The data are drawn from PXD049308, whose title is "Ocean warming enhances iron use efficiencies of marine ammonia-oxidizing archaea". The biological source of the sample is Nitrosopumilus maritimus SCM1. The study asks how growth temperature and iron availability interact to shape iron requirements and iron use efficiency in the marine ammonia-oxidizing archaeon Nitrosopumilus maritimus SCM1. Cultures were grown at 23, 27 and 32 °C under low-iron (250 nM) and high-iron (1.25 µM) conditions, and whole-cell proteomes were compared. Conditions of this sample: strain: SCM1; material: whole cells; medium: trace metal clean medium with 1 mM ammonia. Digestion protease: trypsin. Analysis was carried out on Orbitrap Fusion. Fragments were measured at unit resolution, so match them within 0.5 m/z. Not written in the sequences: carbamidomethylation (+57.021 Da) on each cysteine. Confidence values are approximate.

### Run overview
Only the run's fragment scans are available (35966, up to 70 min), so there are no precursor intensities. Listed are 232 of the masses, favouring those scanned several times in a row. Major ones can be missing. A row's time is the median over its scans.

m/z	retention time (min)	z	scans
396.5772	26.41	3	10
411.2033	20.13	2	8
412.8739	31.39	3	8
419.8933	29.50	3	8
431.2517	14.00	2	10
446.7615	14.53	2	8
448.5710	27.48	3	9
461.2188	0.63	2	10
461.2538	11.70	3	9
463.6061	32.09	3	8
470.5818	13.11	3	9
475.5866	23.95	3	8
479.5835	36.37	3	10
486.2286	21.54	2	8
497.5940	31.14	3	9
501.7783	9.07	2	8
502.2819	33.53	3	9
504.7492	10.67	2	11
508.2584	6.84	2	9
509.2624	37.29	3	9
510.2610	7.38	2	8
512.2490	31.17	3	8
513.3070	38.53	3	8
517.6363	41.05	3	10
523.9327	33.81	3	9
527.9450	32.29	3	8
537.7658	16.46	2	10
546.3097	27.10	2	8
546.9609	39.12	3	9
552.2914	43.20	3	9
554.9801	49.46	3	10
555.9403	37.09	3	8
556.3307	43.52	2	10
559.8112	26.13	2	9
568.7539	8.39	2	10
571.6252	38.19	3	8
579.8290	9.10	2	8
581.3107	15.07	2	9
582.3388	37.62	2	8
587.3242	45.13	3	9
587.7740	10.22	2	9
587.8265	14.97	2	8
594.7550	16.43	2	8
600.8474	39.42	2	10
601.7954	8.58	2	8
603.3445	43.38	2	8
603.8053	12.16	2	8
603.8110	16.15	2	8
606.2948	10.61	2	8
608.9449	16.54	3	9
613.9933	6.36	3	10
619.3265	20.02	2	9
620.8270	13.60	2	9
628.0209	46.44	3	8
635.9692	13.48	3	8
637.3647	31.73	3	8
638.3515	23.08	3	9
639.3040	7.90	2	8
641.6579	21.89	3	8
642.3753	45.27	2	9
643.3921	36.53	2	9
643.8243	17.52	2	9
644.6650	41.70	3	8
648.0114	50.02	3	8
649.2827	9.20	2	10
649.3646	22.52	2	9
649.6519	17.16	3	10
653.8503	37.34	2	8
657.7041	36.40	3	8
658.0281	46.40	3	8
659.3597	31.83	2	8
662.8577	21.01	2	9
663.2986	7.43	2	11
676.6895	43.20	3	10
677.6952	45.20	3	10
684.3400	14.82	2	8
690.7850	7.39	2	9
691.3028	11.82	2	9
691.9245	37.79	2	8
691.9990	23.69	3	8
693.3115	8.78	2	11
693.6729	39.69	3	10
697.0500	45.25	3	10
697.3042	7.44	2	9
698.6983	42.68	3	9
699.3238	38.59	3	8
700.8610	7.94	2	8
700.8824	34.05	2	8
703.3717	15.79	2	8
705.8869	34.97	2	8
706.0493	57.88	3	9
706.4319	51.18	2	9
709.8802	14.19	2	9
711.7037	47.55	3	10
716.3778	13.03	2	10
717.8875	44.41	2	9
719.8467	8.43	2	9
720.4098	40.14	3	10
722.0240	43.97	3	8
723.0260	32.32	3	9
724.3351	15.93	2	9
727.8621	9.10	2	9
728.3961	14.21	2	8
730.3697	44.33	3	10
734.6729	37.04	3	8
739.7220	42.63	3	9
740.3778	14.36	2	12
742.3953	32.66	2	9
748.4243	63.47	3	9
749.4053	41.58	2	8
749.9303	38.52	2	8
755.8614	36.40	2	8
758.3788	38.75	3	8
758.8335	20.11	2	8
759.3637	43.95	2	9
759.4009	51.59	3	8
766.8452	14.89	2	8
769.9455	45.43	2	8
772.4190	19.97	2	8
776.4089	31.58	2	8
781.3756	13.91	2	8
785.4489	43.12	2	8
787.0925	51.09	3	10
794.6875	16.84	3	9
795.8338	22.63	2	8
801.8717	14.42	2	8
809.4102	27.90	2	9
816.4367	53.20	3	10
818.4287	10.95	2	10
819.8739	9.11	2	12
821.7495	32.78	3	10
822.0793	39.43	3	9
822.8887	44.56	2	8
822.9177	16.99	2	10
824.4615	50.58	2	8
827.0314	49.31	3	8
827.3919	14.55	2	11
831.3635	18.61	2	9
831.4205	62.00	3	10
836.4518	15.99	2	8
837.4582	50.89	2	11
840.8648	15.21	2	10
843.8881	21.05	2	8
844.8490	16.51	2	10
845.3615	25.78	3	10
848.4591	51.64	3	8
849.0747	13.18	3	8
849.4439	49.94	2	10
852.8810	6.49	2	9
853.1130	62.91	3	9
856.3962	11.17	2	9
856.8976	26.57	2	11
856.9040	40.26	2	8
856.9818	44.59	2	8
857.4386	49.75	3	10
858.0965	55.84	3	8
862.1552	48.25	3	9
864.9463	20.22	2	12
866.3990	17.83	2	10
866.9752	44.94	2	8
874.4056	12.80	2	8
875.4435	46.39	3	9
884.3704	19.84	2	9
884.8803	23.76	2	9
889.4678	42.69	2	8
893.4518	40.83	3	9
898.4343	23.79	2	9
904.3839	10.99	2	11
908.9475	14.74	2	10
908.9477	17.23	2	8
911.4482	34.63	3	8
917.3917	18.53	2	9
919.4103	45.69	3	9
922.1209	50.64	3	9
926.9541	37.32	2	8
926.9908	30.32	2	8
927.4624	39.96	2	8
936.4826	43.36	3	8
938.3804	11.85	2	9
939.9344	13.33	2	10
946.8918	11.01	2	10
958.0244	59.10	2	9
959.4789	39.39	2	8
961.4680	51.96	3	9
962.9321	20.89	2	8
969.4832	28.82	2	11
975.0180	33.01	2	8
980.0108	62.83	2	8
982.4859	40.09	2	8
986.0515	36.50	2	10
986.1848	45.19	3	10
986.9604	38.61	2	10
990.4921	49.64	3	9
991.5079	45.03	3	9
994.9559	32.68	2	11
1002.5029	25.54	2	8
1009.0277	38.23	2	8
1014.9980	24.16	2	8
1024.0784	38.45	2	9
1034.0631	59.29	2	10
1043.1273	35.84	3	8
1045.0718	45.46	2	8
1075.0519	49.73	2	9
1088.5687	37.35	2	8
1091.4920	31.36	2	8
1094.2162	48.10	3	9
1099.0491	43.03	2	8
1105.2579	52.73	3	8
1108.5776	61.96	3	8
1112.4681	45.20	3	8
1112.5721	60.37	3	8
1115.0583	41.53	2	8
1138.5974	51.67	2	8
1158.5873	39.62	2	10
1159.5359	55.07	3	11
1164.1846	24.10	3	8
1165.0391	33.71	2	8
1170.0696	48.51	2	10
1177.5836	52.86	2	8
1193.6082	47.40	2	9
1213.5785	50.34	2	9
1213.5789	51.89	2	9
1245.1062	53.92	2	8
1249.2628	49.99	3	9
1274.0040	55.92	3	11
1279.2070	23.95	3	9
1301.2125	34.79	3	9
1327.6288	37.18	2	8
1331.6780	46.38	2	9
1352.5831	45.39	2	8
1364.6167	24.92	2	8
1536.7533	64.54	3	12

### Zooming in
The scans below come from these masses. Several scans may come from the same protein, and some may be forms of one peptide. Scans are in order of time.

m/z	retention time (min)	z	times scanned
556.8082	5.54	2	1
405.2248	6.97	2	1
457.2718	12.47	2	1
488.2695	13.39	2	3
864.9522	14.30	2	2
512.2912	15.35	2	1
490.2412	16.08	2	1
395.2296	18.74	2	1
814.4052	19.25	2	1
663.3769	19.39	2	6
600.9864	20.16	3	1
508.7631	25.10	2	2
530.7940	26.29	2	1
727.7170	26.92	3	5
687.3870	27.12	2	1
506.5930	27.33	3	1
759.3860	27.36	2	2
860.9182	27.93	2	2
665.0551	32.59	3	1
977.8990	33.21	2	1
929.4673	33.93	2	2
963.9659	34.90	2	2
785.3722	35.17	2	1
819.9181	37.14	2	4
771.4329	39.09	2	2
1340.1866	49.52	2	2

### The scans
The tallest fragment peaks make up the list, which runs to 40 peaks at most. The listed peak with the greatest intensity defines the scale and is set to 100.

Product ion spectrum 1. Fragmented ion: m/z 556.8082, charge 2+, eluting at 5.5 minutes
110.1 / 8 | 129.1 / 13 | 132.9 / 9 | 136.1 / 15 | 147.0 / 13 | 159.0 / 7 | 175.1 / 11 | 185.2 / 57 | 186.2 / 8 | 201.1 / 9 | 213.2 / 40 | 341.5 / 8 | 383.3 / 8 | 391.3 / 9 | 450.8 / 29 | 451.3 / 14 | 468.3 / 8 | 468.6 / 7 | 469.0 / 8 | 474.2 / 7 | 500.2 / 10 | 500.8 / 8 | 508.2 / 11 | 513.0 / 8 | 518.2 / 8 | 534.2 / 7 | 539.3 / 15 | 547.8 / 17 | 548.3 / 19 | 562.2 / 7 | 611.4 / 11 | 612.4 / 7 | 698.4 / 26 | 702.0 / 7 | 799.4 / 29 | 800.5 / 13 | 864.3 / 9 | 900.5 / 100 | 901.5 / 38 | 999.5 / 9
Labelled peaks: 110.1 [Imm-H], 175.1 [y1], 185.2 [a2], 213.2 [b2], 383.3 [y3], 391.3 [y7-H2O²⁺], 450.8 [y8²⁺], 500.2 [y9²⁺], 547.8 [p-H2O²⁺], 611.4 [y5], 698.4 [y6], 799.4 [y7], 800.5 [y7+i], 900.5 [y8], 901.5 [y8+i], 999.5 [y9]
Proposed sequence: IVTTSVEHAR
Confidence in the match: confident
Other contenders: none in contention
Protein: Transcriptional regulator, ArsR family (Nmar_0785, A9A5H0)

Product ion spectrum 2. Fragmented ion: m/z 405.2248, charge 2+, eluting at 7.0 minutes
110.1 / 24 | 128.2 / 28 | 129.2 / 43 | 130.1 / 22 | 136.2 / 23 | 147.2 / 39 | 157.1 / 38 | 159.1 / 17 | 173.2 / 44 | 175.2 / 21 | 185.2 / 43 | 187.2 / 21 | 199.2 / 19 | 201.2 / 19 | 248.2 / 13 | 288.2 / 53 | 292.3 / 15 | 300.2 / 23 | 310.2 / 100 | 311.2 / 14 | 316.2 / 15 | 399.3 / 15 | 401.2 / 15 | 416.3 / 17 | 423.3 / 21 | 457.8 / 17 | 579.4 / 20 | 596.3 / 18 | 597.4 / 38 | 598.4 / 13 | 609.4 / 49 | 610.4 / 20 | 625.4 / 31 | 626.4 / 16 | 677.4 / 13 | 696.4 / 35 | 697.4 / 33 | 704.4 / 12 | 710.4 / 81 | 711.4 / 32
Labelled peaks: 129.2 [y1-H2O], 136.2 [Imm-Y], 147.2 [y1], 173.2 [a2], 201.2 [b2], 292.3 [y2-H2O], 310.2 [y2], 423.3 [y3], 609.4 [y5], 610.4 [y5+i], 696.4 [y6]
Proposed sequence: ISGEIYK
Confidence in the match: possible
Other contenders: LASEVYK [unlikely]
Protein: Pyruvoyl-dependent arginine decarboxylase (pdaD, A9A5S1), if the peptide is right

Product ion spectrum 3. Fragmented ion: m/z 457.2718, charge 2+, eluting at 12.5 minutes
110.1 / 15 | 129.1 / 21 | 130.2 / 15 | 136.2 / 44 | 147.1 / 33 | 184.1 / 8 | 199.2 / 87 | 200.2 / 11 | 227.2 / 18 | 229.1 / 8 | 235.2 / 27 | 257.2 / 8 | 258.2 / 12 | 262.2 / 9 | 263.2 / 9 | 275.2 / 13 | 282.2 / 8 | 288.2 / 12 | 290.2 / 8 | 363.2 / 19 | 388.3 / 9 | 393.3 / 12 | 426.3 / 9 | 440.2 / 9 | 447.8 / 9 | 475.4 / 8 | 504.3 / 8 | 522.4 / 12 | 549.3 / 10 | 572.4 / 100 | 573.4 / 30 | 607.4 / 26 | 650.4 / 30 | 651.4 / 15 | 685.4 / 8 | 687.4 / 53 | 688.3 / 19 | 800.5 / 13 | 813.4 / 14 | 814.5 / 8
Labelled peaks: 129.1 [y1-H2O], 147.1 [y1], 199.2 [a2], 227.2 [b2], 257.2 [y2-H2O], 258.2 [y2-NH3], 275.2 [y2], 388.3 [y3], 475.4 [y4], 572.4 [y5], 573.4 [y5+i], 687.4 [y6], 688.3 [y6+i], 800.5 [y7]
Proposed sequence: LIDPSLQK
Confidence in the match: confident
Other contenders: none in contention
Protein: Phosphate uptake regulator, PhoU (Nmar_0484, A9A194)

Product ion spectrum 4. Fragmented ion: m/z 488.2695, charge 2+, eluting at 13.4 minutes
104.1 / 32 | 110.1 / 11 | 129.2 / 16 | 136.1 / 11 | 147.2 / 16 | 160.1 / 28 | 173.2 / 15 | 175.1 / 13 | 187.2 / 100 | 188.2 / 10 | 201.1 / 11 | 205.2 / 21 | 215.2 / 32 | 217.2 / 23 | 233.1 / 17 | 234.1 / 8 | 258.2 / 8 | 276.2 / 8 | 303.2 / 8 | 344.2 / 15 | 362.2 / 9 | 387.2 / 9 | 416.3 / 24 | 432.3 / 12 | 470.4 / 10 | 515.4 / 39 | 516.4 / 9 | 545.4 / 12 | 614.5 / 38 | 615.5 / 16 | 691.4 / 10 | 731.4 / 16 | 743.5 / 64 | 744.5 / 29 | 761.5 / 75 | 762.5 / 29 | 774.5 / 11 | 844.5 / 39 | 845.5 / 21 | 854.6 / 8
Labelled peaks: 175.1 [y1], 205.2 [a2], 215.2 [b2-H2O], 233.1 [b2], 258.2 [y4²⁺], 303.2 [y2], 344.2 [b3-H2O], 362.2 [b3], 416.3 [y3], 515.4 [y4], 516.4 [y4+i], 614.5 [y5], 615.5 [y5+i], 743.5 [y6], 744.5 [y6+i], 844.5 [y7], 845.5 [y7+i]
Proposed sequence: MTEVVLQR
Confidence in the match: confident
Other contenders: none in contention
Protein: Phosphoglycolate phosphatase (Nmar_0685, A9A492)

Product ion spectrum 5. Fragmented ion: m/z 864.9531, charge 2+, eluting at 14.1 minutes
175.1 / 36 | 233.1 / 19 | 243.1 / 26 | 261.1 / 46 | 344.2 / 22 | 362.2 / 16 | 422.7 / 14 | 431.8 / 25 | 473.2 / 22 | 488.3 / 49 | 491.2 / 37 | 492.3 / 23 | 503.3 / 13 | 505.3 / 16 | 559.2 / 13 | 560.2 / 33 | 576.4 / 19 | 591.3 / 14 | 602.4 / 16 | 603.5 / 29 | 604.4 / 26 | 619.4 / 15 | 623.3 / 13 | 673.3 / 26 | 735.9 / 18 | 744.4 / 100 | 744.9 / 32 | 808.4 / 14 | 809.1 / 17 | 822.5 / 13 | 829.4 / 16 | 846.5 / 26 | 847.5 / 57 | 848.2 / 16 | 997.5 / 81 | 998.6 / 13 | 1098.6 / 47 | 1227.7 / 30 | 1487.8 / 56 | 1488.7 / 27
Labelled peaks: 175.1 [y1], 505.3 [y4], 602.4 [y5], 603.5 [a5], 673.3 [y6], 744.4 [y13²⁺], 808.4 [y14²⁺], 829.4 [b7], 997.5 [y9], 998.6 [y9+i], 1098.6 [y10], 1227.7 [y11], 1487.8 [y13], 1488.7 [y13+i]
Proposed sequence: IKPYETPLNAPQSDR
Confidence in the match: confident
Other contenders: none in contention
Protein: Uncharacterized protein (Nmar_1355, A9A2L2)

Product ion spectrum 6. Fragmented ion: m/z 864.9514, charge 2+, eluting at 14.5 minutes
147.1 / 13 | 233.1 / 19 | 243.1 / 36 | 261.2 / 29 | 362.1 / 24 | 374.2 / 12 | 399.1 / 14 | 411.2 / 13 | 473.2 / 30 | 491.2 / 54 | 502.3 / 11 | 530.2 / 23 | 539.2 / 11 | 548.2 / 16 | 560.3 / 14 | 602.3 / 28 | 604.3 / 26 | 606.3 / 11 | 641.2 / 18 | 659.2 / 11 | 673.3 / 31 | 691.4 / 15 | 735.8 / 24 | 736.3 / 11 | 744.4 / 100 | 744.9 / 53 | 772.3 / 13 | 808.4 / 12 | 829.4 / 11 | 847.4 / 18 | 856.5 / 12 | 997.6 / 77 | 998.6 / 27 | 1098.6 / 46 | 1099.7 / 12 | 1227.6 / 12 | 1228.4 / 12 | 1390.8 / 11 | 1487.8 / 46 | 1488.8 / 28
The same precursor as scan 5 and at about the same time. Shared peaks include that scan's y5, y6, y9, y10, y11, y13, y13²⁺ and y14²⁺.
Labelled peaks: 502.3 [b4], 602.3 [y5], 673.3 [y6], 744.4 [y13²⁺], 808.4 [y14²⁺], 829.4 [b7], 997.6 [y9], 998.6 [y9+i], 1098.6 [y10], 1099.7 [y10+i], 1227.6 [y11], 1390.8 [y12], 1487.8 [y13], 1488.8 [y13+i]
Proposed sequence: IKPYETPLNAPQSDR
Confidence in the match: confident
Other contenders: none in contention
Protein: Uncharacterized protein (Nmar_1355, A9A2L2)

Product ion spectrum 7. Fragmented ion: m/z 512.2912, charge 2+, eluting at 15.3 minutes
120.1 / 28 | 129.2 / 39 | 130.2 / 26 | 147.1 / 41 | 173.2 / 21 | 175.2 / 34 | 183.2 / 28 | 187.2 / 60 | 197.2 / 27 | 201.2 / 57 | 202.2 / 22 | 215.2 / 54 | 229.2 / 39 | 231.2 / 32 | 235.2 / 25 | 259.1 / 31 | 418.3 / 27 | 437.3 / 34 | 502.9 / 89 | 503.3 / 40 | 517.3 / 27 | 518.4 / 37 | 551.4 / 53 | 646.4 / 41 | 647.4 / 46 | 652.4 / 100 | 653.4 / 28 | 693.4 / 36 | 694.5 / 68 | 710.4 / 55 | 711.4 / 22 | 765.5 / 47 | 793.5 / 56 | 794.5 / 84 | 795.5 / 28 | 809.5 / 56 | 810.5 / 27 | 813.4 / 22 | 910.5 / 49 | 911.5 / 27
Labelled peaks: 129.2 [y1-H2O], 147.1 [y1], 187.2 [a2], 197.2 [b2-H2O], 215.2 [b2], 503.3 [p-H2O²⁺], 710.4 [y6], 711.4 [y6+i], 809.5 [y7], 810.5 [y7+i], 910.5 [y8], 911.5 [y8+i]
Proposed sequence: ITVAYTVEK
Confidence in the match: confident
Other contenders: none in contention
Protein: Uncharacterized protein (Nmar_0600, A9A367)

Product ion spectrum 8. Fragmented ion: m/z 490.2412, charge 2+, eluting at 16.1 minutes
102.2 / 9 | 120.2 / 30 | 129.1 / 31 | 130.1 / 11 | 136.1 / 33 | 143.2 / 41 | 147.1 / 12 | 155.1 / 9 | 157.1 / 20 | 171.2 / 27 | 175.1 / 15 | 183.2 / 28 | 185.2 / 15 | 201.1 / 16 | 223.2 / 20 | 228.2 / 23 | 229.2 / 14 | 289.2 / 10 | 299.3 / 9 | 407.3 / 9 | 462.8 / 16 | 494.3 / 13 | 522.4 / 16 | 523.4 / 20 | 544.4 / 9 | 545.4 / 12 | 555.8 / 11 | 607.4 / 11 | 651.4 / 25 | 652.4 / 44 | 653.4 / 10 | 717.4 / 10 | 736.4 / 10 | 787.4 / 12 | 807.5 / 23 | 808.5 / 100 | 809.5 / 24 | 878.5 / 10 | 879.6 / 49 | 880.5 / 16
Labelled peaks: 129.1 [y1-H2O], 147.1 [y1], 201.1 [a2], 494.3 [y4], 652.4 [y6], 653.4 [y6+i]
Proposed sequence: LDVASESMK
Confidence in the match: likely
Other contenders: none in contention
Protein: SMC domain protein (Nmar_1245, A9A1G2), if the peptide is right

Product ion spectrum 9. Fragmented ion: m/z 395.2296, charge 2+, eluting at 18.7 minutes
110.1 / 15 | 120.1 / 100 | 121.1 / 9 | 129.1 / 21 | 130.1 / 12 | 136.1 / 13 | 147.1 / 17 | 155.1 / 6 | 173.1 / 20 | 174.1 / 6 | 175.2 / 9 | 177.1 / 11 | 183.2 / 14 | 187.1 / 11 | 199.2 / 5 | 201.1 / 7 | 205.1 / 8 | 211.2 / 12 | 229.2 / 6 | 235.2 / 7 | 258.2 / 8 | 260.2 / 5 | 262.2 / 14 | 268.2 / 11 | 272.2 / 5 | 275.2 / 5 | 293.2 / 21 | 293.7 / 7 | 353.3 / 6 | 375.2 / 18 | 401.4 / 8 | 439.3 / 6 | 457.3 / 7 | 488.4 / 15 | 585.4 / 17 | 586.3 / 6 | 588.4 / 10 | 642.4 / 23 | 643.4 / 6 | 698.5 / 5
Labelled peaks: 129.1 [y1-H2O], 147.1 [y1], 177.1 [a2], 187.1 [b2-H2O], 205.1 [b2], 262.2 [y2], 293.2 [y5²⁺], 375.2 [y3], 488.4 [y4], 585.4 [y5], 586.3 [y5+i], 642.4 [y6], 643.4 [b6]
Proposed sequence: FGPLIDK
Confidence in the match: confident
Other contenders: none in contention
Protein: type I site-specific deoxyribonuclease (Nmar_0608, A9A375)

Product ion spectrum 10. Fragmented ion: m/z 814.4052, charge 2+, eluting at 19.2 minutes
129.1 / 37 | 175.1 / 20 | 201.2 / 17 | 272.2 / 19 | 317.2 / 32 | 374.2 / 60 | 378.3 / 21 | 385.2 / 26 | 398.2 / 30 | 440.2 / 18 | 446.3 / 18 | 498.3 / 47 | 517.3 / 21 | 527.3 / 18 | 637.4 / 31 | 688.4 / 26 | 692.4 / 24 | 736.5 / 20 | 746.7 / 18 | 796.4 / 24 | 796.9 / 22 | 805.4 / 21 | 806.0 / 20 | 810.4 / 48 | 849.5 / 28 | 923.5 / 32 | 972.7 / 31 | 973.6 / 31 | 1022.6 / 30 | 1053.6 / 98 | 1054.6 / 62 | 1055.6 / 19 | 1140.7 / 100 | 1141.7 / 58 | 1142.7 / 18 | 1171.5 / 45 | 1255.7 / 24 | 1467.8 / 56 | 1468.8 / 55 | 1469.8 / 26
Labelled peaks: 129.1 [y1-H2O], 637.4 [y5], 692.4 [y11²⁺], 736.5 [y6], 805.4 [p-H2O²⁺], 849.5 [y7], 1141.7 [y9], 1142.7 [y9+i], 1255.7 [y10]
Proposed sequence: EDKNEYLVTNQFK
Confidence in the match: confident
Other contenders: none in contention
Protein: type I site-specific deoxyribonuclease (Nmar_0608, A9A375)

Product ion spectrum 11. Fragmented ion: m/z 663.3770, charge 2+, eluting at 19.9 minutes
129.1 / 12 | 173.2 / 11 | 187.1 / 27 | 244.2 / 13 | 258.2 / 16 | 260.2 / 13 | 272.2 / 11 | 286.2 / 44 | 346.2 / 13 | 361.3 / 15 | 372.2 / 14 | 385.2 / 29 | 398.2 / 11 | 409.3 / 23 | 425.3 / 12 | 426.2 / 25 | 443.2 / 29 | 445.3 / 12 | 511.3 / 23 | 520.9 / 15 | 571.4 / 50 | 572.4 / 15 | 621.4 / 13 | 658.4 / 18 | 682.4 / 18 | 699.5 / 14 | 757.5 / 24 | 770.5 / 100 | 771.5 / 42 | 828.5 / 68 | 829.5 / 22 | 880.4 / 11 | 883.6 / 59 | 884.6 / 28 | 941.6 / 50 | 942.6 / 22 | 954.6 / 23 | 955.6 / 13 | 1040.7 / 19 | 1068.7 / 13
Labelled peaks: 129.1 [b2], 258.2 [b3], 260.2 [y2], 361.3 [y3], 372.2 [b4], 425.3 [b5-H2O], 426.2 [b5-NH3], 443.2 [b5], 571.4 [y5], 572.4 [y5+i], 699.5 [y6], 770.5 [y7], 771.5 [y7+i], 883.6 [y8], 884.6 [y8+i], 954.6 [y9], 955.6 [y9+i], 1068.7 [y10]
Proposed sequence: AGENAIAQPITIK
Confidence in the match: confident
Other contenders: none in contention
Protein: type I site-specific deoxyribonuclease (Nmar_0608, A9A375)

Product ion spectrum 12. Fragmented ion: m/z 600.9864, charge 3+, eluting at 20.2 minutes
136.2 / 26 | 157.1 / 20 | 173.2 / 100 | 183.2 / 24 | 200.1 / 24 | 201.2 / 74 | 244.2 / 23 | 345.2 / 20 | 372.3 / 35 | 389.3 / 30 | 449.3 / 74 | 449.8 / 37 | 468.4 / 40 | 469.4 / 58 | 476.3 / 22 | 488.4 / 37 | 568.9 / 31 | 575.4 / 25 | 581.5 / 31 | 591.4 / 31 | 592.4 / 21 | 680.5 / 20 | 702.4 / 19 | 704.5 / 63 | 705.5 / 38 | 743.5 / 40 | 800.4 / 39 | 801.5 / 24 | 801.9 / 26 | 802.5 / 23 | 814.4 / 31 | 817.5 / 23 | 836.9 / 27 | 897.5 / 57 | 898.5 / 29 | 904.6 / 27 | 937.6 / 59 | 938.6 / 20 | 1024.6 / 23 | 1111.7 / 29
Labelled peaks: 136.2 [Imm-Y], 244.2 [y2-H2O], 372.3 [y7²⁺], 389.3 [b3-H2O], 449.3 [y9²⁺], 488.4 [y4], 591.4 [b5], 704.5 [b6], 743.5 [y7], 800.4 [y8], 801.5 [y8+i], 817.5 [b7], 836.9 [y16²⁺], 897.5 [y9], 898.5 [y9+i], 904.6 [b8]
Proposed sequence: KYDAIIISPGPGTPEDK
Confidence in the match: confident
Other contenders: none in contention
Protein: anthranilate synthase (Nmar_0912, A9A297)

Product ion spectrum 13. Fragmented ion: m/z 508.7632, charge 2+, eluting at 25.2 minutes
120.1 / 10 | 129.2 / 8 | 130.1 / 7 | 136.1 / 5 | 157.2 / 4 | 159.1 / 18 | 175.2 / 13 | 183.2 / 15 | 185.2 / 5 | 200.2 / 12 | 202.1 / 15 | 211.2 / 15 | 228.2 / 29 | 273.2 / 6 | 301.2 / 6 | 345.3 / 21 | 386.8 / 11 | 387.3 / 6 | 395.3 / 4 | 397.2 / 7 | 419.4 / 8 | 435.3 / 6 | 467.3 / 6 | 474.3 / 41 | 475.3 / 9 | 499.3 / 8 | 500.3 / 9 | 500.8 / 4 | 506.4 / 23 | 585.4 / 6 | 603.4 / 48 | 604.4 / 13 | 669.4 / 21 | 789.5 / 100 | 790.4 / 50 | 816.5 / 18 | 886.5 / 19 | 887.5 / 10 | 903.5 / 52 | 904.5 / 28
Labelled peaks: 157.2 [y1-H2O], 159.1 [Imm-W], 175.2 [y1], 200.2 [a2], 211.2 [b2-NH3], 228.2 [b2], 345.3 [y3], 395.3 [y6²⁺], 397.2 [b3-NH3], 474.3 [y4], 475.3 [y4+i], 585.4 [y5-H2O], 603.4 [y5], 604.4 [y5+i], 789.5 [y6], 790.4 [y6+i], 886.5 [y7-NH3], 887.5 [y7-NH3+i], 903.5 [y7], 904.5 [y7+i]
Proposed sequence: INWEEGLR
Confidence in the match: confident
Other contenders: none in contention
Protein: phosphoserine phosphatase (Nmar_0666, A9A3D3)

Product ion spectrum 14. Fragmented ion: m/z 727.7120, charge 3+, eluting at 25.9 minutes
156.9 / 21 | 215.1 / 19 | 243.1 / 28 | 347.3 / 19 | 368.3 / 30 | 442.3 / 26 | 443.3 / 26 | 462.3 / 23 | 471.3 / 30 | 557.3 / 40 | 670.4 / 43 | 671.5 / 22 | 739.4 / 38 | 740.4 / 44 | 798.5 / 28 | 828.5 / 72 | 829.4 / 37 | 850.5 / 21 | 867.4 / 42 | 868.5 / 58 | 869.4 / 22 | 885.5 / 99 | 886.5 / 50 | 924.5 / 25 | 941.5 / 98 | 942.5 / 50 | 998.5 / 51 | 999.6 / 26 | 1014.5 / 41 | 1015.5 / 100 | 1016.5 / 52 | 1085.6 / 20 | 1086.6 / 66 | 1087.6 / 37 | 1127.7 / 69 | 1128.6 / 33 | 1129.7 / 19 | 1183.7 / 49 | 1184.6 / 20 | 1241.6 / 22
Labelled peaks: 442.3 [y4], 443.3 [y8²⁺], 557.3 [y5], 670.4 [y6], 671.5 [y6+i], 798.5 [y7], 828.5 [b8], 829.4 [b8+i], 868.5 [y8-NH3], 869.4 [y8-NH3+i], 885.5 [y8], 886.5 [y8+i], 924.5 [b9-NH3], 941.5 [b9], 942.5 [b9+i], 998.5 [y9], 999.6 [y9+i], 1127.7 [y10], 1128.6 [y10+i], 1183.7 [b11], 1184.6 [b11+i]
Proposed sequence: IPSTNNSNLIEISQIDSHAK
Confidence in the match: confident
Other contenders: none in contention
Protein: SMC domain protein (Nmar_1245, A9A1G2)

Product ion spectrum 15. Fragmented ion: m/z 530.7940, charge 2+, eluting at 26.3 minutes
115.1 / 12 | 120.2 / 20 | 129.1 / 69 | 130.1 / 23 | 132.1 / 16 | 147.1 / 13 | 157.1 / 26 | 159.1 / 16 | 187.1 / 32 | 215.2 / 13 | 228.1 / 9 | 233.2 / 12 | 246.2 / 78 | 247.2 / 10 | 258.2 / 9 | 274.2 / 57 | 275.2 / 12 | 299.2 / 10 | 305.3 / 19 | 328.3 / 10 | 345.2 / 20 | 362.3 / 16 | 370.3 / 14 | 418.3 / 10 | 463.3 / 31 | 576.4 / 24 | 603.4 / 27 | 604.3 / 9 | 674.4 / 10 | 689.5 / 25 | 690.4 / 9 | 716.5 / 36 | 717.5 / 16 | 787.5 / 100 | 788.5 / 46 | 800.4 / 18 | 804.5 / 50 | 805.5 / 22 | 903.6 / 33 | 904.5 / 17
Labelled peaks: 129.1 [y1-H2O], 147.1 [y1], 159.1 [Imm-W], 246.2 [a2], 274.2 [b2], 305.3 [y3], 345.2 [b3], 418.3 [y4], 603.4 [y6], 604.3 [y6+i], 716.5 [y7], 717.5 [y7+i], 787.5 [y8], 788.5 [y8+i]
Proposed sequence: SWALNAISAK
Confidence in the match: confident
Other contenders: none in contention
Protein: SMC domain protein (Nmar_1245, A9A1G2)

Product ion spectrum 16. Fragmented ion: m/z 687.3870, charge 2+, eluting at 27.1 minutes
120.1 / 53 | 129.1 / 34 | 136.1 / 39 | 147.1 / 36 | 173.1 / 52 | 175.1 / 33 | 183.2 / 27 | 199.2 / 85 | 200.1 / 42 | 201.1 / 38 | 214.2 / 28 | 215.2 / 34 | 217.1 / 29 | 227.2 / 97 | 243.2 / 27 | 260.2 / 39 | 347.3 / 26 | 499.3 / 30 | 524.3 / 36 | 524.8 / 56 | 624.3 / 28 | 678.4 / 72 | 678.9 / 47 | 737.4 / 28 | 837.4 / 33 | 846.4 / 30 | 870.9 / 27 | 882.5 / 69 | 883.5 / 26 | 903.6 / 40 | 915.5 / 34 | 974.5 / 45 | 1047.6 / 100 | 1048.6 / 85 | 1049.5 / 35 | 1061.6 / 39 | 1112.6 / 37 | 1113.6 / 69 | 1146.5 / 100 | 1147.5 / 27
Labelled peaks: 129.1 [y1-H2O], 147.1 [y1], 183.2 [b2-NH3], 243.2 [y2-NH3], 260.2 [y2], 678.4 [p-H2O²⁺], 903.6 [y8], 974.5 [y9], 1061.6 [y10]
Proposed sequence: QALSAEQITTALK
Confidence in the match: confident
Other contenders: none in contention
Protein: Transcriptional regulator, ArsR family (Nmar_0785, A9A5H0)

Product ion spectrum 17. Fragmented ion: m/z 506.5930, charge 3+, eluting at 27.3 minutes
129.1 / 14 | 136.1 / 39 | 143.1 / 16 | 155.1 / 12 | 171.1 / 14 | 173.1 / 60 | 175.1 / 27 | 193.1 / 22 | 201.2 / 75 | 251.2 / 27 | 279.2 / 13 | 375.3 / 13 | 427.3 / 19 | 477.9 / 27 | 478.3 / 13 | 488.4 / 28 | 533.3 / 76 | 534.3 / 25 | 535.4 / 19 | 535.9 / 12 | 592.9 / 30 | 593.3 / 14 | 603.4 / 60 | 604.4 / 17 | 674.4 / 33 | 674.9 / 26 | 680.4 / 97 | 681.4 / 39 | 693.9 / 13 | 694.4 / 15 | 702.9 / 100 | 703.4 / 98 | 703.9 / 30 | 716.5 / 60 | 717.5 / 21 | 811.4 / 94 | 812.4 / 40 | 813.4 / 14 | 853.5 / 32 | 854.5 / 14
Labelled peaks: 136.1 [Imm-Y], 143.1 [a2], 171.1 [b2], 175.1 [y1], 375.3 [y3], 427.3 [y7²⁺], 477.9 [y8²⁺], 488.4 [y4], 592.9 [y10²⁺], 603.4 [y5], 604.4 [y5+i], 674.4 [y11²⁺], 693.9 [y12-H2O²⁺], 702.9 [y12²⁺], 716.5 [y6], 717.5 [y6+i], 853.5 [y7], 854.5 [y7+i]
Proposed sequence: IGYDDTHIDILSR
Confidence in the match: confident
Other contenders: none in contention
Protein: SMC domain protein (Nmar_1245, A9A1G2)

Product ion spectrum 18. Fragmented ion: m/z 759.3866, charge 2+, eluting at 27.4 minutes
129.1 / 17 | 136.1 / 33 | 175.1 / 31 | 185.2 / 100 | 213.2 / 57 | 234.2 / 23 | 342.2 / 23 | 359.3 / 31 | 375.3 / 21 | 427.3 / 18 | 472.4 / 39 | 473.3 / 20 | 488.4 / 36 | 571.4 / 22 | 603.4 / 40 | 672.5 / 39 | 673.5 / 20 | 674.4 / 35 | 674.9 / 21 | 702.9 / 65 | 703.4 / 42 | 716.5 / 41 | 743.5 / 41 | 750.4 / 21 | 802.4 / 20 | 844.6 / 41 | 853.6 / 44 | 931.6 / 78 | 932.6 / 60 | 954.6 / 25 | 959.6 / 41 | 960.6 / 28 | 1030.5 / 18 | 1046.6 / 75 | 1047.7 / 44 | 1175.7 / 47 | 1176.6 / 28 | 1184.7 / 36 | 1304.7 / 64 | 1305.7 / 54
Same neutral mass as scan 17, in a different charge state and at about the same time. The peaks in common include scan 17's y3, y4, y5, y6, y7, y7²⁺, y11²⁺ and y12²⁺.
Labelled peaks: 136.1 [Imm-Y], 175.1 [y1], 375.3 [y3], 427.3 [y7²⁺], 488.4 [y4], 603.4 [y5], 672.5 [b12²⁺], 674.4 [y11²⁺], 702.9 [y12²⁺], 716.5 [y6], 750.4 [p-H2O²⁺], 802.4 [b7], 853.6 [y7], 954.6 [y8], 1030.5 [b9], 1184.7 [y10]
Proposed sequence: IGYDDTHIDILSR
Confidence in the match: confident
Other contenders: none in contention
Protein: SMC domain protein (Nmar_1245, A9A1G2)

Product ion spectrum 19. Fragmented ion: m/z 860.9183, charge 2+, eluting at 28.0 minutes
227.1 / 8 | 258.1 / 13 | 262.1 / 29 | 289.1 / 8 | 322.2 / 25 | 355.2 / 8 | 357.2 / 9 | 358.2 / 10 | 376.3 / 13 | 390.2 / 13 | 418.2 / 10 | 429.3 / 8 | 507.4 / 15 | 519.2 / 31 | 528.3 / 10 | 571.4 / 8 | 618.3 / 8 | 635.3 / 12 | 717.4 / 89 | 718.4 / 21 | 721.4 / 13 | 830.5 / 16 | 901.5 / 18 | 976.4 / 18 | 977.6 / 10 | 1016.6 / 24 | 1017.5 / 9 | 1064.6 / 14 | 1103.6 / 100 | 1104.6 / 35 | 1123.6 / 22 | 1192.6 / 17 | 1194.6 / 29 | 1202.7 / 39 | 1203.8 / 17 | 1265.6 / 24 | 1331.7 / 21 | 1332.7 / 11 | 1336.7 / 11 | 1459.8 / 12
Labelled peaks: 258.1 [y3-NH3], 262.1 [b2], 358.2 [y4-H2O], 376.3 [y4], 390.2 [b3], 507.4 [y5], 519.2 [b4], 618.3 [b5], 717.4 [y7], 718.4 [y7+i], 721.4 [y14-H2O²⁺], 830.5 [y8], 901.5 [y9], 976.4 [a9], 1016.6 [y10], 1017.5 [y10+i], 1103.6 [y11], 1104.6 [y11+i], 1202.7 [y12], 1203.8 [y12+i], 1331.7 [y13], 1332.7 [y13+i], 1459.8 [y14]
Proposed sequence: TCQEVSDALPIMTGAK
Confidence in the match: confident
Other contenders: none in contention
Protein: phosphoserine phosphatase (Nmar_0666, A9A3D3)

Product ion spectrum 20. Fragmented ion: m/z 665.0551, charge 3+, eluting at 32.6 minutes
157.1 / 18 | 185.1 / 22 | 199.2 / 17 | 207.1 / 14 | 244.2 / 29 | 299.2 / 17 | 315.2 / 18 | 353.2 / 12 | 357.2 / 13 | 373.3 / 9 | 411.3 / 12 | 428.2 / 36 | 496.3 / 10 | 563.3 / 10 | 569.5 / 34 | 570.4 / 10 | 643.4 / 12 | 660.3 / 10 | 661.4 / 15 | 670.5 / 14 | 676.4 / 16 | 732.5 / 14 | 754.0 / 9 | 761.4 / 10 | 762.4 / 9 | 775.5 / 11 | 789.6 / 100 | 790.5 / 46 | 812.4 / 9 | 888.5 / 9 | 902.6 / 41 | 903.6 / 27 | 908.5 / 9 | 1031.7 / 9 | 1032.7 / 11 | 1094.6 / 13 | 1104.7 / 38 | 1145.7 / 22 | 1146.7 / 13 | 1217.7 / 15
Labelled peaks: 244.2 [y2], 353.2 [b4-H2O], 428.2 [y8²⁺], 670.5 [y6], 812.4 [y15²⁺]
Proposed sequence: VASIVQQGELNAIINAKPK
Confidence in the match: probable
Other contenders: none in contention
Protein: SMC domain protein (Nmar_1245, A9A1G2)

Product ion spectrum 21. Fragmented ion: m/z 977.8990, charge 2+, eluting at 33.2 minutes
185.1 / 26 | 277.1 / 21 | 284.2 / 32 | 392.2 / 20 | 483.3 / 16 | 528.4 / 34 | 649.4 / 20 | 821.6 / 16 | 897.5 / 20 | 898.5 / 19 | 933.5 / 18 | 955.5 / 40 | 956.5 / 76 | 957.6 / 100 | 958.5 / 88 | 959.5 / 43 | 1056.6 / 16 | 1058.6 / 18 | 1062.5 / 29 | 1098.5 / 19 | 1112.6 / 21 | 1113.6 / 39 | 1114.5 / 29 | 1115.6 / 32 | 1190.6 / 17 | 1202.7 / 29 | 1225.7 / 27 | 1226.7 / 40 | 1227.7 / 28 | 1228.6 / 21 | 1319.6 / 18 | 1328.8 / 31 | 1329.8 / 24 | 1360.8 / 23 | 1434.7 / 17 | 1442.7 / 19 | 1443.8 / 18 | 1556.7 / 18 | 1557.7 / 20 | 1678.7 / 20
Labelled peaks: 277.1 [b2], 392.2 [b3], 528.4 [y4], 933.5 [y7], 1062.5 [y8], 1190.6 [y9], 1319.6 [y10], 1434.7 [y11], 1678.7 [y13]
Proposed sequence: FEDEDEQEEFEYAFK
Confidence in the match: probable
Other contenders: none in contention
Protein: type I site-specific deoxyribonuclease (Nmar_0608, A9A375)

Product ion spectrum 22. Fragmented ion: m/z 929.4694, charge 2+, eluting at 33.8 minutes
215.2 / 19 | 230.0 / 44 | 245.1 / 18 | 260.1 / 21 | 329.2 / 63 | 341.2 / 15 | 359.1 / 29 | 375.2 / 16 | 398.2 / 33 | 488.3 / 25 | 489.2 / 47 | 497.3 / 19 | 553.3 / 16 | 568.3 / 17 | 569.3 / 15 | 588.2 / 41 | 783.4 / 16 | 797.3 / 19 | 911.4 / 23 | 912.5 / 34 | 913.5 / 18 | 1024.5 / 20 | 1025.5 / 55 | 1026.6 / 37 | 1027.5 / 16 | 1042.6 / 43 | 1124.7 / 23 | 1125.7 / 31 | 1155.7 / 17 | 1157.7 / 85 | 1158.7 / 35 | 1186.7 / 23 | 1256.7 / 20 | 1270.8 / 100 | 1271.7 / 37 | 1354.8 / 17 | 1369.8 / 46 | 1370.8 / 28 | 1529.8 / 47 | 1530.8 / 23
Labelled peaks: 230.0 [b2], 329.2 [b3], 375.2 [y3], 488.3 [y4], 489.2 [b4], 588.2 [b5], 1024.5 [y10-H2O], 1042.6 [y10], 1157.7 [y11], 1158.7 [y11+i], 1270.8 [y12], 1271.7 [y12+i], 1369.8 [y13], 1370.8 [y13+i], 1529.8 [y14], 1530.8 [y14+i]
Proposed sequence: NDVCVIDDPATGLLVEK
Confidence in the match: confident
Other contenders: none in contention
Protein: Uncharacterized protein (Nmar_1434, A9A3R8)

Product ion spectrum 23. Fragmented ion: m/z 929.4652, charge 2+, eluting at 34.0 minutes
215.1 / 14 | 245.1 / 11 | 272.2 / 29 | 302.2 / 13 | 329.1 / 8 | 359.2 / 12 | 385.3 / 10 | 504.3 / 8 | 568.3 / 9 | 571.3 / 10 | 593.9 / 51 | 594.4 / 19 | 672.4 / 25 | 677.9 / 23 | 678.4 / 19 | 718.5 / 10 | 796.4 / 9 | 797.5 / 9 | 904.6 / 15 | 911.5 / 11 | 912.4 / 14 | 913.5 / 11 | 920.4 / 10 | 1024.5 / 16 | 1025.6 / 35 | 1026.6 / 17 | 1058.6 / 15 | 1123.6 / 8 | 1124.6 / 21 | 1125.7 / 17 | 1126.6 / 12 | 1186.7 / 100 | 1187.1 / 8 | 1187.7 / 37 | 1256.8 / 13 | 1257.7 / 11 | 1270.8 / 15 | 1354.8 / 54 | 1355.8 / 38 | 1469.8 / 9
Labelled peaks: 272.2 [y2], 302.2 [b3], 385.3 [y3], 504.3 [b5], 571.3 [y5], 593.9 [y11²⁺], 672.4 [b7], 677.9 [y13²⁺], 718.5 [y6], 904.6 [y8], 920.4 [p-H2O²⁺], 1186.7 [y11], 1257.7 [y12], 1354.8 [y13], 1355.8 [y13+i], 1469.8 [y14]
Proposed sequence: GMLSDPAPGQGEFSVIPR
Confidence in the match: probable
Other contenders: none in contention

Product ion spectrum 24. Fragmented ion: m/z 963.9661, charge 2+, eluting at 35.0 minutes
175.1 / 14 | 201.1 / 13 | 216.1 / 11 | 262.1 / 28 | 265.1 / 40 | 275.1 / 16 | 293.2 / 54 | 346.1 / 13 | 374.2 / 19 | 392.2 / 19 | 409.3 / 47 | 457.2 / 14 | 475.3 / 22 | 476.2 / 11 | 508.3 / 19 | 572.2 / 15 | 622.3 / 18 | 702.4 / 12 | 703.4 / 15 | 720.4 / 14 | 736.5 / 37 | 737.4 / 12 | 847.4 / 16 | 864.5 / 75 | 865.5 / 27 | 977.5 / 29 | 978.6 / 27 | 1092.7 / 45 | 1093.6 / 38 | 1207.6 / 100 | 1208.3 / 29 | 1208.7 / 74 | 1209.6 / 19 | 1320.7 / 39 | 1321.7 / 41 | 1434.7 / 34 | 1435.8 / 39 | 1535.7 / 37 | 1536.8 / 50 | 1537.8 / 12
Labelled peaks: 175.1 [y1], 262.1 [y2], 265.1 [a2], 275.1 [b2-H2O], 293.2 [b2], 374.2 [b3-H2O], 392.2 [b3], 409.3 [y3], 475.3 [b4-H2O], 508.3 [y4], 622.3 [y5], 702.4 [b6-H2O], 703.4 [b6-NH3], 720.4 [b6], 736.5 [y6], 737.4 [y6+i], 847.4 [y7-NH3], 864.5 [y7], 865.5 [y7+i], 977.5 [y8], 1092.7 [y9], 1093.6 [y9+i], 1207.6 [y10], 1320.7 [y11], 1434.7 [y12], 1535.7 [y13]
Proposed sequence: EYVTNLDDIQNNVFSR
Confidence in the match: confident
Other contenders: none in contention
Protein: SMC domain protein (Nmar_1245, A9A1G2)

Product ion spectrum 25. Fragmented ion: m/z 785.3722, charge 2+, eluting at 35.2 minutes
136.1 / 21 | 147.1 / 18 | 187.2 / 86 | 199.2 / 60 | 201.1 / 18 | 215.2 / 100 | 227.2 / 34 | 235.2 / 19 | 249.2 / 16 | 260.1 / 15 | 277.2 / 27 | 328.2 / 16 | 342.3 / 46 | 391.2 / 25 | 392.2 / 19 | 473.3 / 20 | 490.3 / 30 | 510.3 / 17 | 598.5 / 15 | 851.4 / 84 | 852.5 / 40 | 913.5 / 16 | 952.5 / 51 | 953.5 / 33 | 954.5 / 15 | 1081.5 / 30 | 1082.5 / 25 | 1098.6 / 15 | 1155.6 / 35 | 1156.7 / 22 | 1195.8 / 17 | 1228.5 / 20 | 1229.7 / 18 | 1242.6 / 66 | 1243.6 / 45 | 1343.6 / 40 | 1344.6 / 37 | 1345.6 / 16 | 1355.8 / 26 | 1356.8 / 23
Labelled peaks: 147.1 [y1], 199.2 [a2], 227.2 [b2], 342.3 [b3], 510.3 [y4], 851.4 [y7], 852.5 [y7+i], 952.5 [y8], 953.5 [y8+i], 1081.5 [y9], 1082.5 [y9+i], 1228.5 [y10], 1229.7 [y10+i], 1343.6 [y11], 1344.6 [y11+i]
Proposed sequence: LLDFETPEDFESK
Confidence in the match: confident
Other contenders: none in contention
Protein: Transcriptional regulator, ArsR family (Nmar_0785, A9A5H0)

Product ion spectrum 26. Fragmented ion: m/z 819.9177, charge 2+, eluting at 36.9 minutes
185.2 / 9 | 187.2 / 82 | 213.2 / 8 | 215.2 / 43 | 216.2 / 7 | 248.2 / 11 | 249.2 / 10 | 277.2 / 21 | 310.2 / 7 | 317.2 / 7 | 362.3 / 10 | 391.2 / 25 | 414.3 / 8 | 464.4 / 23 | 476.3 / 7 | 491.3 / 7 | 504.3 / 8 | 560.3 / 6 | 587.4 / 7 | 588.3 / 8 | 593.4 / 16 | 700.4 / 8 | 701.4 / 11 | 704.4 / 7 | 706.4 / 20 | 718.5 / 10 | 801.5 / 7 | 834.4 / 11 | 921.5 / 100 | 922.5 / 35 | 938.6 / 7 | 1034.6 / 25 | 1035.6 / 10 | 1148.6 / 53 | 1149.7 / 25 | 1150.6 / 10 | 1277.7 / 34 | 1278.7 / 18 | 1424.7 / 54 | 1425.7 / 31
Labelled peaks: 187.2 [a2], 215.2 [b2], 248.2 [y2], 362.3 [b3], 464.4 [y4], 491.3 [b4], 587.4 [b5-H2O], 588.3 [b5-NH3], 593.4 [y5], 700.4 [b6-H2O], 701.4 [b6-NH3], 706.4 [y6], 718.5 [b6], 834.4 [y7], 921.5 [y8], 922.5 [y8+i], 1034.6 [y9], 1035.6 [y9+i], 1148.6 [y10], 1149.7 [y10+i], 1277.7 [y11], 1278.7 [y11+i], 1424.7 [y12], 1425.7 [y12+i]
Proposed sequence: TIFENISQLESETK
Confidence in the match: confident
Other contenders: none in contention
Protein: SMC domain protein (Nmar_1245, A9A1G2)

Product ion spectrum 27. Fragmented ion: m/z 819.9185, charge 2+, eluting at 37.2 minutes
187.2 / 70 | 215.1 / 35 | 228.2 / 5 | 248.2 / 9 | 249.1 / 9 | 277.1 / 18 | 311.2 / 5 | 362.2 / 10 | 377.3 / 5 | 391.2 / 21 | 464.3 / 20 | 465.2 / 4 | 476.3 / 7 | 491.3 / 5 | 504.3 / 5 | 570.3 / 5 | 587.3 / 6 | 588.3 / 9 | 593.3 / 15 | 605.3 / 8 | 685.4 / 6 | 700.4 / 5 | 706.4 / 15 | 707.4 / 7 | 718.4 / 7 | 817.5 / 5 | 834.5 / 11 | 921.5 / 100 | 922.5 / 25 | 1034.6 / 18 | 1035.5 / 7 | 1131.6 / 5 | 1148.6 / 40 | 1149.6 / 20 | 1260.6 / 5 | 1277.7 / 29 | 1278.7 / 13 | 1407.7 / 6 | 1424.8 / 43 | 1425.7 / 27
The same precursor as scan 26 and at about the same time. Recurring here: scan 26's y5, y6, y7, y8, y9, y10, y11 and y12.
Labelled peaks: 187.2 [a2], 215.1 [b2], 248.2 [y2], 362.2 [b3], 377.3 [y3], 464.3 [y4], 465.2 [y4+i], 491.3 [b4], 587.3 [b5-H2O], 588.3 [b5-NH3], 593.3 [y5], 605.3 [b5], 700.4 [b6-H2O], 706.4 [y6], 707.4 [y6+i], 718.4 [b6], 817.5 [y7-NH3], 834.5 [y7], 921.5 [y8], 922.5 [y8+i], 1034.6 [y9], 1035.5 [y9+i], 1131.6 [y10-NH3], 1148.6 [y10], 1149.6 [y10+i], 1260.6 [y11-NH3], 1277.7 [y11], 1278.7 [y11+i], 1407.7 [y12-NH3], 1424.8 [y12], 1425.7 [y12+i]
Proposed sequence: TIFENISQLESETK
Confidence in the match: confident
Other contenders: none in contention
Protein: SMC domain protein (Nmar_1245, A9A1G2)

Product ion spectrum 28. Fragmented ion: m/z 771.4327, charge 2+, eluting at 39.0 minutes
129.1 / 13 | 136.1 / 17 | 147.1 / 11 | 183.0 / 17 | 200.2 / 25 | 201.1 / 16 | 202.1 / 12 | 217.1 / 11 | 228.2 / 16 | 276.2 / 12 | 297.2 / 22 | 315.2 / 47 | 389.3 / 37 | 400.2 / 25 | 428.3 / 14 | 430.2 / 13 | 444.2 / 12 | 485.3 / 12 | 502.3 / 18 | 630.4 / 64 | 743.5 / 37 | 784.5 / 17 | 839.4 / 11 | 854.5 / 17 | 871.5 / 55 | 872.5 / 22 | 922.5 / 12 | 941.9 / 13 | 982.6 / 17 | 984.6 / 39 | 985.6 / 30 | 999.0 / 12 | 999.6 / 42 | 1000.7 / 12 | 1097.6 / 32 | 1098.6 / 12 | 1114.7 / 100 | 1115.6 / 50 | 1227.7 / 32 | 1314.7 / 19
Labelled peaks: 129.1 [y1-H2O], 147.1 [y1], 183.0 [b2-H2O], 201.1 [b2], 276.2 [y2], 297.2 [b3-H2O], 315.2 [b3], 389.3 [y3], 400.2 [a4], 428.3 [b4], 485.3 [y4-NH3], 502.3 [y4], 630.4 [y6], 743.5 [y7], 854.5 [y8-NH3], 871.5 [y8], 872.5 [y8+i], 982.6 [y9-NH3], 999.6 [y9], 1000.7 [y9+i], 1097.6 [y10-NH3], 1098.6 [y10-NH3+i], 1114.7 [y10], 1115.6 [y10+i], 1227.7 [y11]
Proposed sequence: LSNIDQQIGAILEK
Confidence in the match: confident
Other contenders: none in contention
Protein: SMC domain protein (Nmar_1245, A9A1G2)

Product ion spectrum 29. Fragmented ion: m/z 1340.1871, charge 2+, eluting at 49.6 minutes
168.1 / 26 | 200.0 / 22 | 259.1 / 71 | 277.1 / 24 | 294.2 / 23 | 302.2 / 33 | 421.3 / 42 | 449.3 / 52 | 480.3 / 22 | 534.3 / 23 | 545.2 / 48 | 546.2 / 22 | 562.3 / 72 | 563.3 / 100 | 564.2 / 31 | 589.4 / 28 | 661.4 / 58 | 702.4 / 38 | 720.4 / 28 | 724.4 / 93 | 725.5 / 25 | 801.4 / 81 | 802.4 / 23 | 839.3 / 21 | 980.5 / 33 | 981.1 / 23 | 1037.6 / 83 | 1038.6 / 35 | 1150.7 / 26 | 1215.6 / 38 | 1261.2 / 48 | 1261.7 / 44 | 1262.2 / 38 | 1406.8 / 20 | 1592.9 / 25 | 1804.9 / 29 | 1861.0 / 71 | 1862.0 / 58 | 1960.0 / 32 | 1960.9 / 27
Labelled peaks: 277.1 [y2-NH3], 294.2 [y2], 480.3 [y4], 589.4 [b6-H2O], 702.4 [b7-H2O], 720.4 [b7], 724.4 [y6], 725.5 [y6+i], 801.4 [b8-H2O], 802.4 [b8-H2O+i], 980.5 [y9], 1037.6 [y10], 1038.6 [y10+i], 1150.7 [y11], 1261.2 [y24²⁺], 1406.8 [y13], 1861.0 [y18], 1862.0 [y18+i], 1960.0 [y19], 1960.9 [y19+i]
Proposed sequence: GTPGFFIVGPDGQQQIGGAQPFSVFK
Confidence in the match: probable
Other contenders: none in contention
Protein: DSBA oxidoreductase (Nmar_0639, A9A3A6)

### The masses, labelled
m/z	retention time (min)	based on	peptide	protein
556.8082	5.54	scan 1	IVTTSVEHAR	Transcriptional regulator, ArsR family (A9A5H0)
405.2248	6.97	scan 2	ISGEIYK (uncertain)	pdaD, if the peptide is right
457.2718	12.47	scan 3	LIDPSLQK	Phosphate uptake regulator, PhoU (A9A194)
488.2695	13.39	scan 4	MTEVVLQR	Nmar_0685
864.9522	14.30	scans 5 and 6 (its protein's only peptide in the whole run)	IKPYETPLNAPQSDR	Uncharacterized protein (A9A2L2) (rests on one peptide)
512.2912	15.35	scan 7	ITVAYTVEK	Uncharacterized protein (A9A367)
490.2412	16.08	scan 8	LDVASESMK (uncertain)	SMC domain protein (A9A1G2), if the peptide is right
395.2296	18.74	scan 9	FGPLIDK	type I site-specific deoxyribonuclease (A9A375)
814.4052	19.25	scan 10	EDKNEYLVTNQFK	type I site-specific deoxyribonuclease (A9A375)
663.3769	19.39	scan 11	AGENAIAQPITIK	type I site-specific deoxyribonuclease (A9A375)
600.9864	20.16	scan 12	KYDAIIISPGPGTPEDK	anthranilate synthase (A9A297)
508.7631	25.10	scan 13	INWEEGLR	phosphoserine phosphatase (A9A3D3)
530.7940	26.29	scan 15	SWALNAISAK	SMC domain protein (A9A1G2)
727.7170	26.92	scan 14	IPSTNNSNLIEISQIDSHAK	SMC domain protein (A9A1G2)
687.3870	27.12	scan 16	QALSAEQITTALK	Transcriptional regulator, ArsR family (A9A5H0)
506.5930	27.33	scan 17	IGYDDTHIDILSR	SMC domain protein (A9A1G2)
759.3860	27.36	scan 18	IGYDDTHIDILSR	SMC domain protein (A9A1G2)
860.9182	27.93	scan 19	TCQEVSDALPIMTGAK	phosphoserine phosphatase (A9A3D3)
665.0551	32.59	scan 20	VASIVQQGELNAIINAKPK	SMC domain protein (A9A1G2)
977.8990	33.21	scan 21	FEDEDEQEEFEYAFK	type I site-specific deoxyribonuclease (A9A375)
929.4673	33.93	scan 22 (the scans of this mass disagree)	NDVCVIDDPATGLLVEK	Uncharacterized protein (A9A3R8)
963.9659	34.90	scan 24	EYVTNLDDIQNNVFSR	SMC domain protein (A9A1G2)
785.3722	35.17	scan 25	LLDFETPEDFESK	Transcriptional regulator, ArsR family (A9A5H0)
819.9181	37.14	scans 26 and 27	TIFENISQLESETK	SMC domain protein (A9A1G2)
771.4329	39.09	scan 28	LSNIDQQIGAILEK	SMC domain protein (A9A1G2)
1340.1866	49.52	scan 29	GTPGFFIVGPDGQQQIGGAQPFSVFK	DSBA oxidoreductase (A9A3A6)

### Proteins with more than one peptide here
- Scans 1, 16 and 25: 3 peptides of Transcriptional regulator, ArsR family (Nmar_0785, A9A5H0). These scans cover residues 14-23, 40-52 and 98-110 of its 167 residues.
- Scans 9, 10, 11 and 21: 4 peptides of type I site-specific deoxyribonuclease (Nmar_0608, A9A375). These scans cover residues 101-113, 139-151, 466-472 and 743-757 of its 1006 residues.
- Scans 13 and 19: 2 peptides of phosphoserine phosphatase (Nmar_0666, A9A3D3). These scans cover residues 64-71 and 84-99 of its 238 residues.
- Scans 14, 15, 17, 18, 20, 24, 26, 27 and 28: 7 peptides of SMC domain protein (Nmar_1245, A9A1G2). These scans cover residues 135-153, 190-202, 431-464, 485-498, 521-536 and 546-555 of its 693 residues. Scan 8 may belong here too.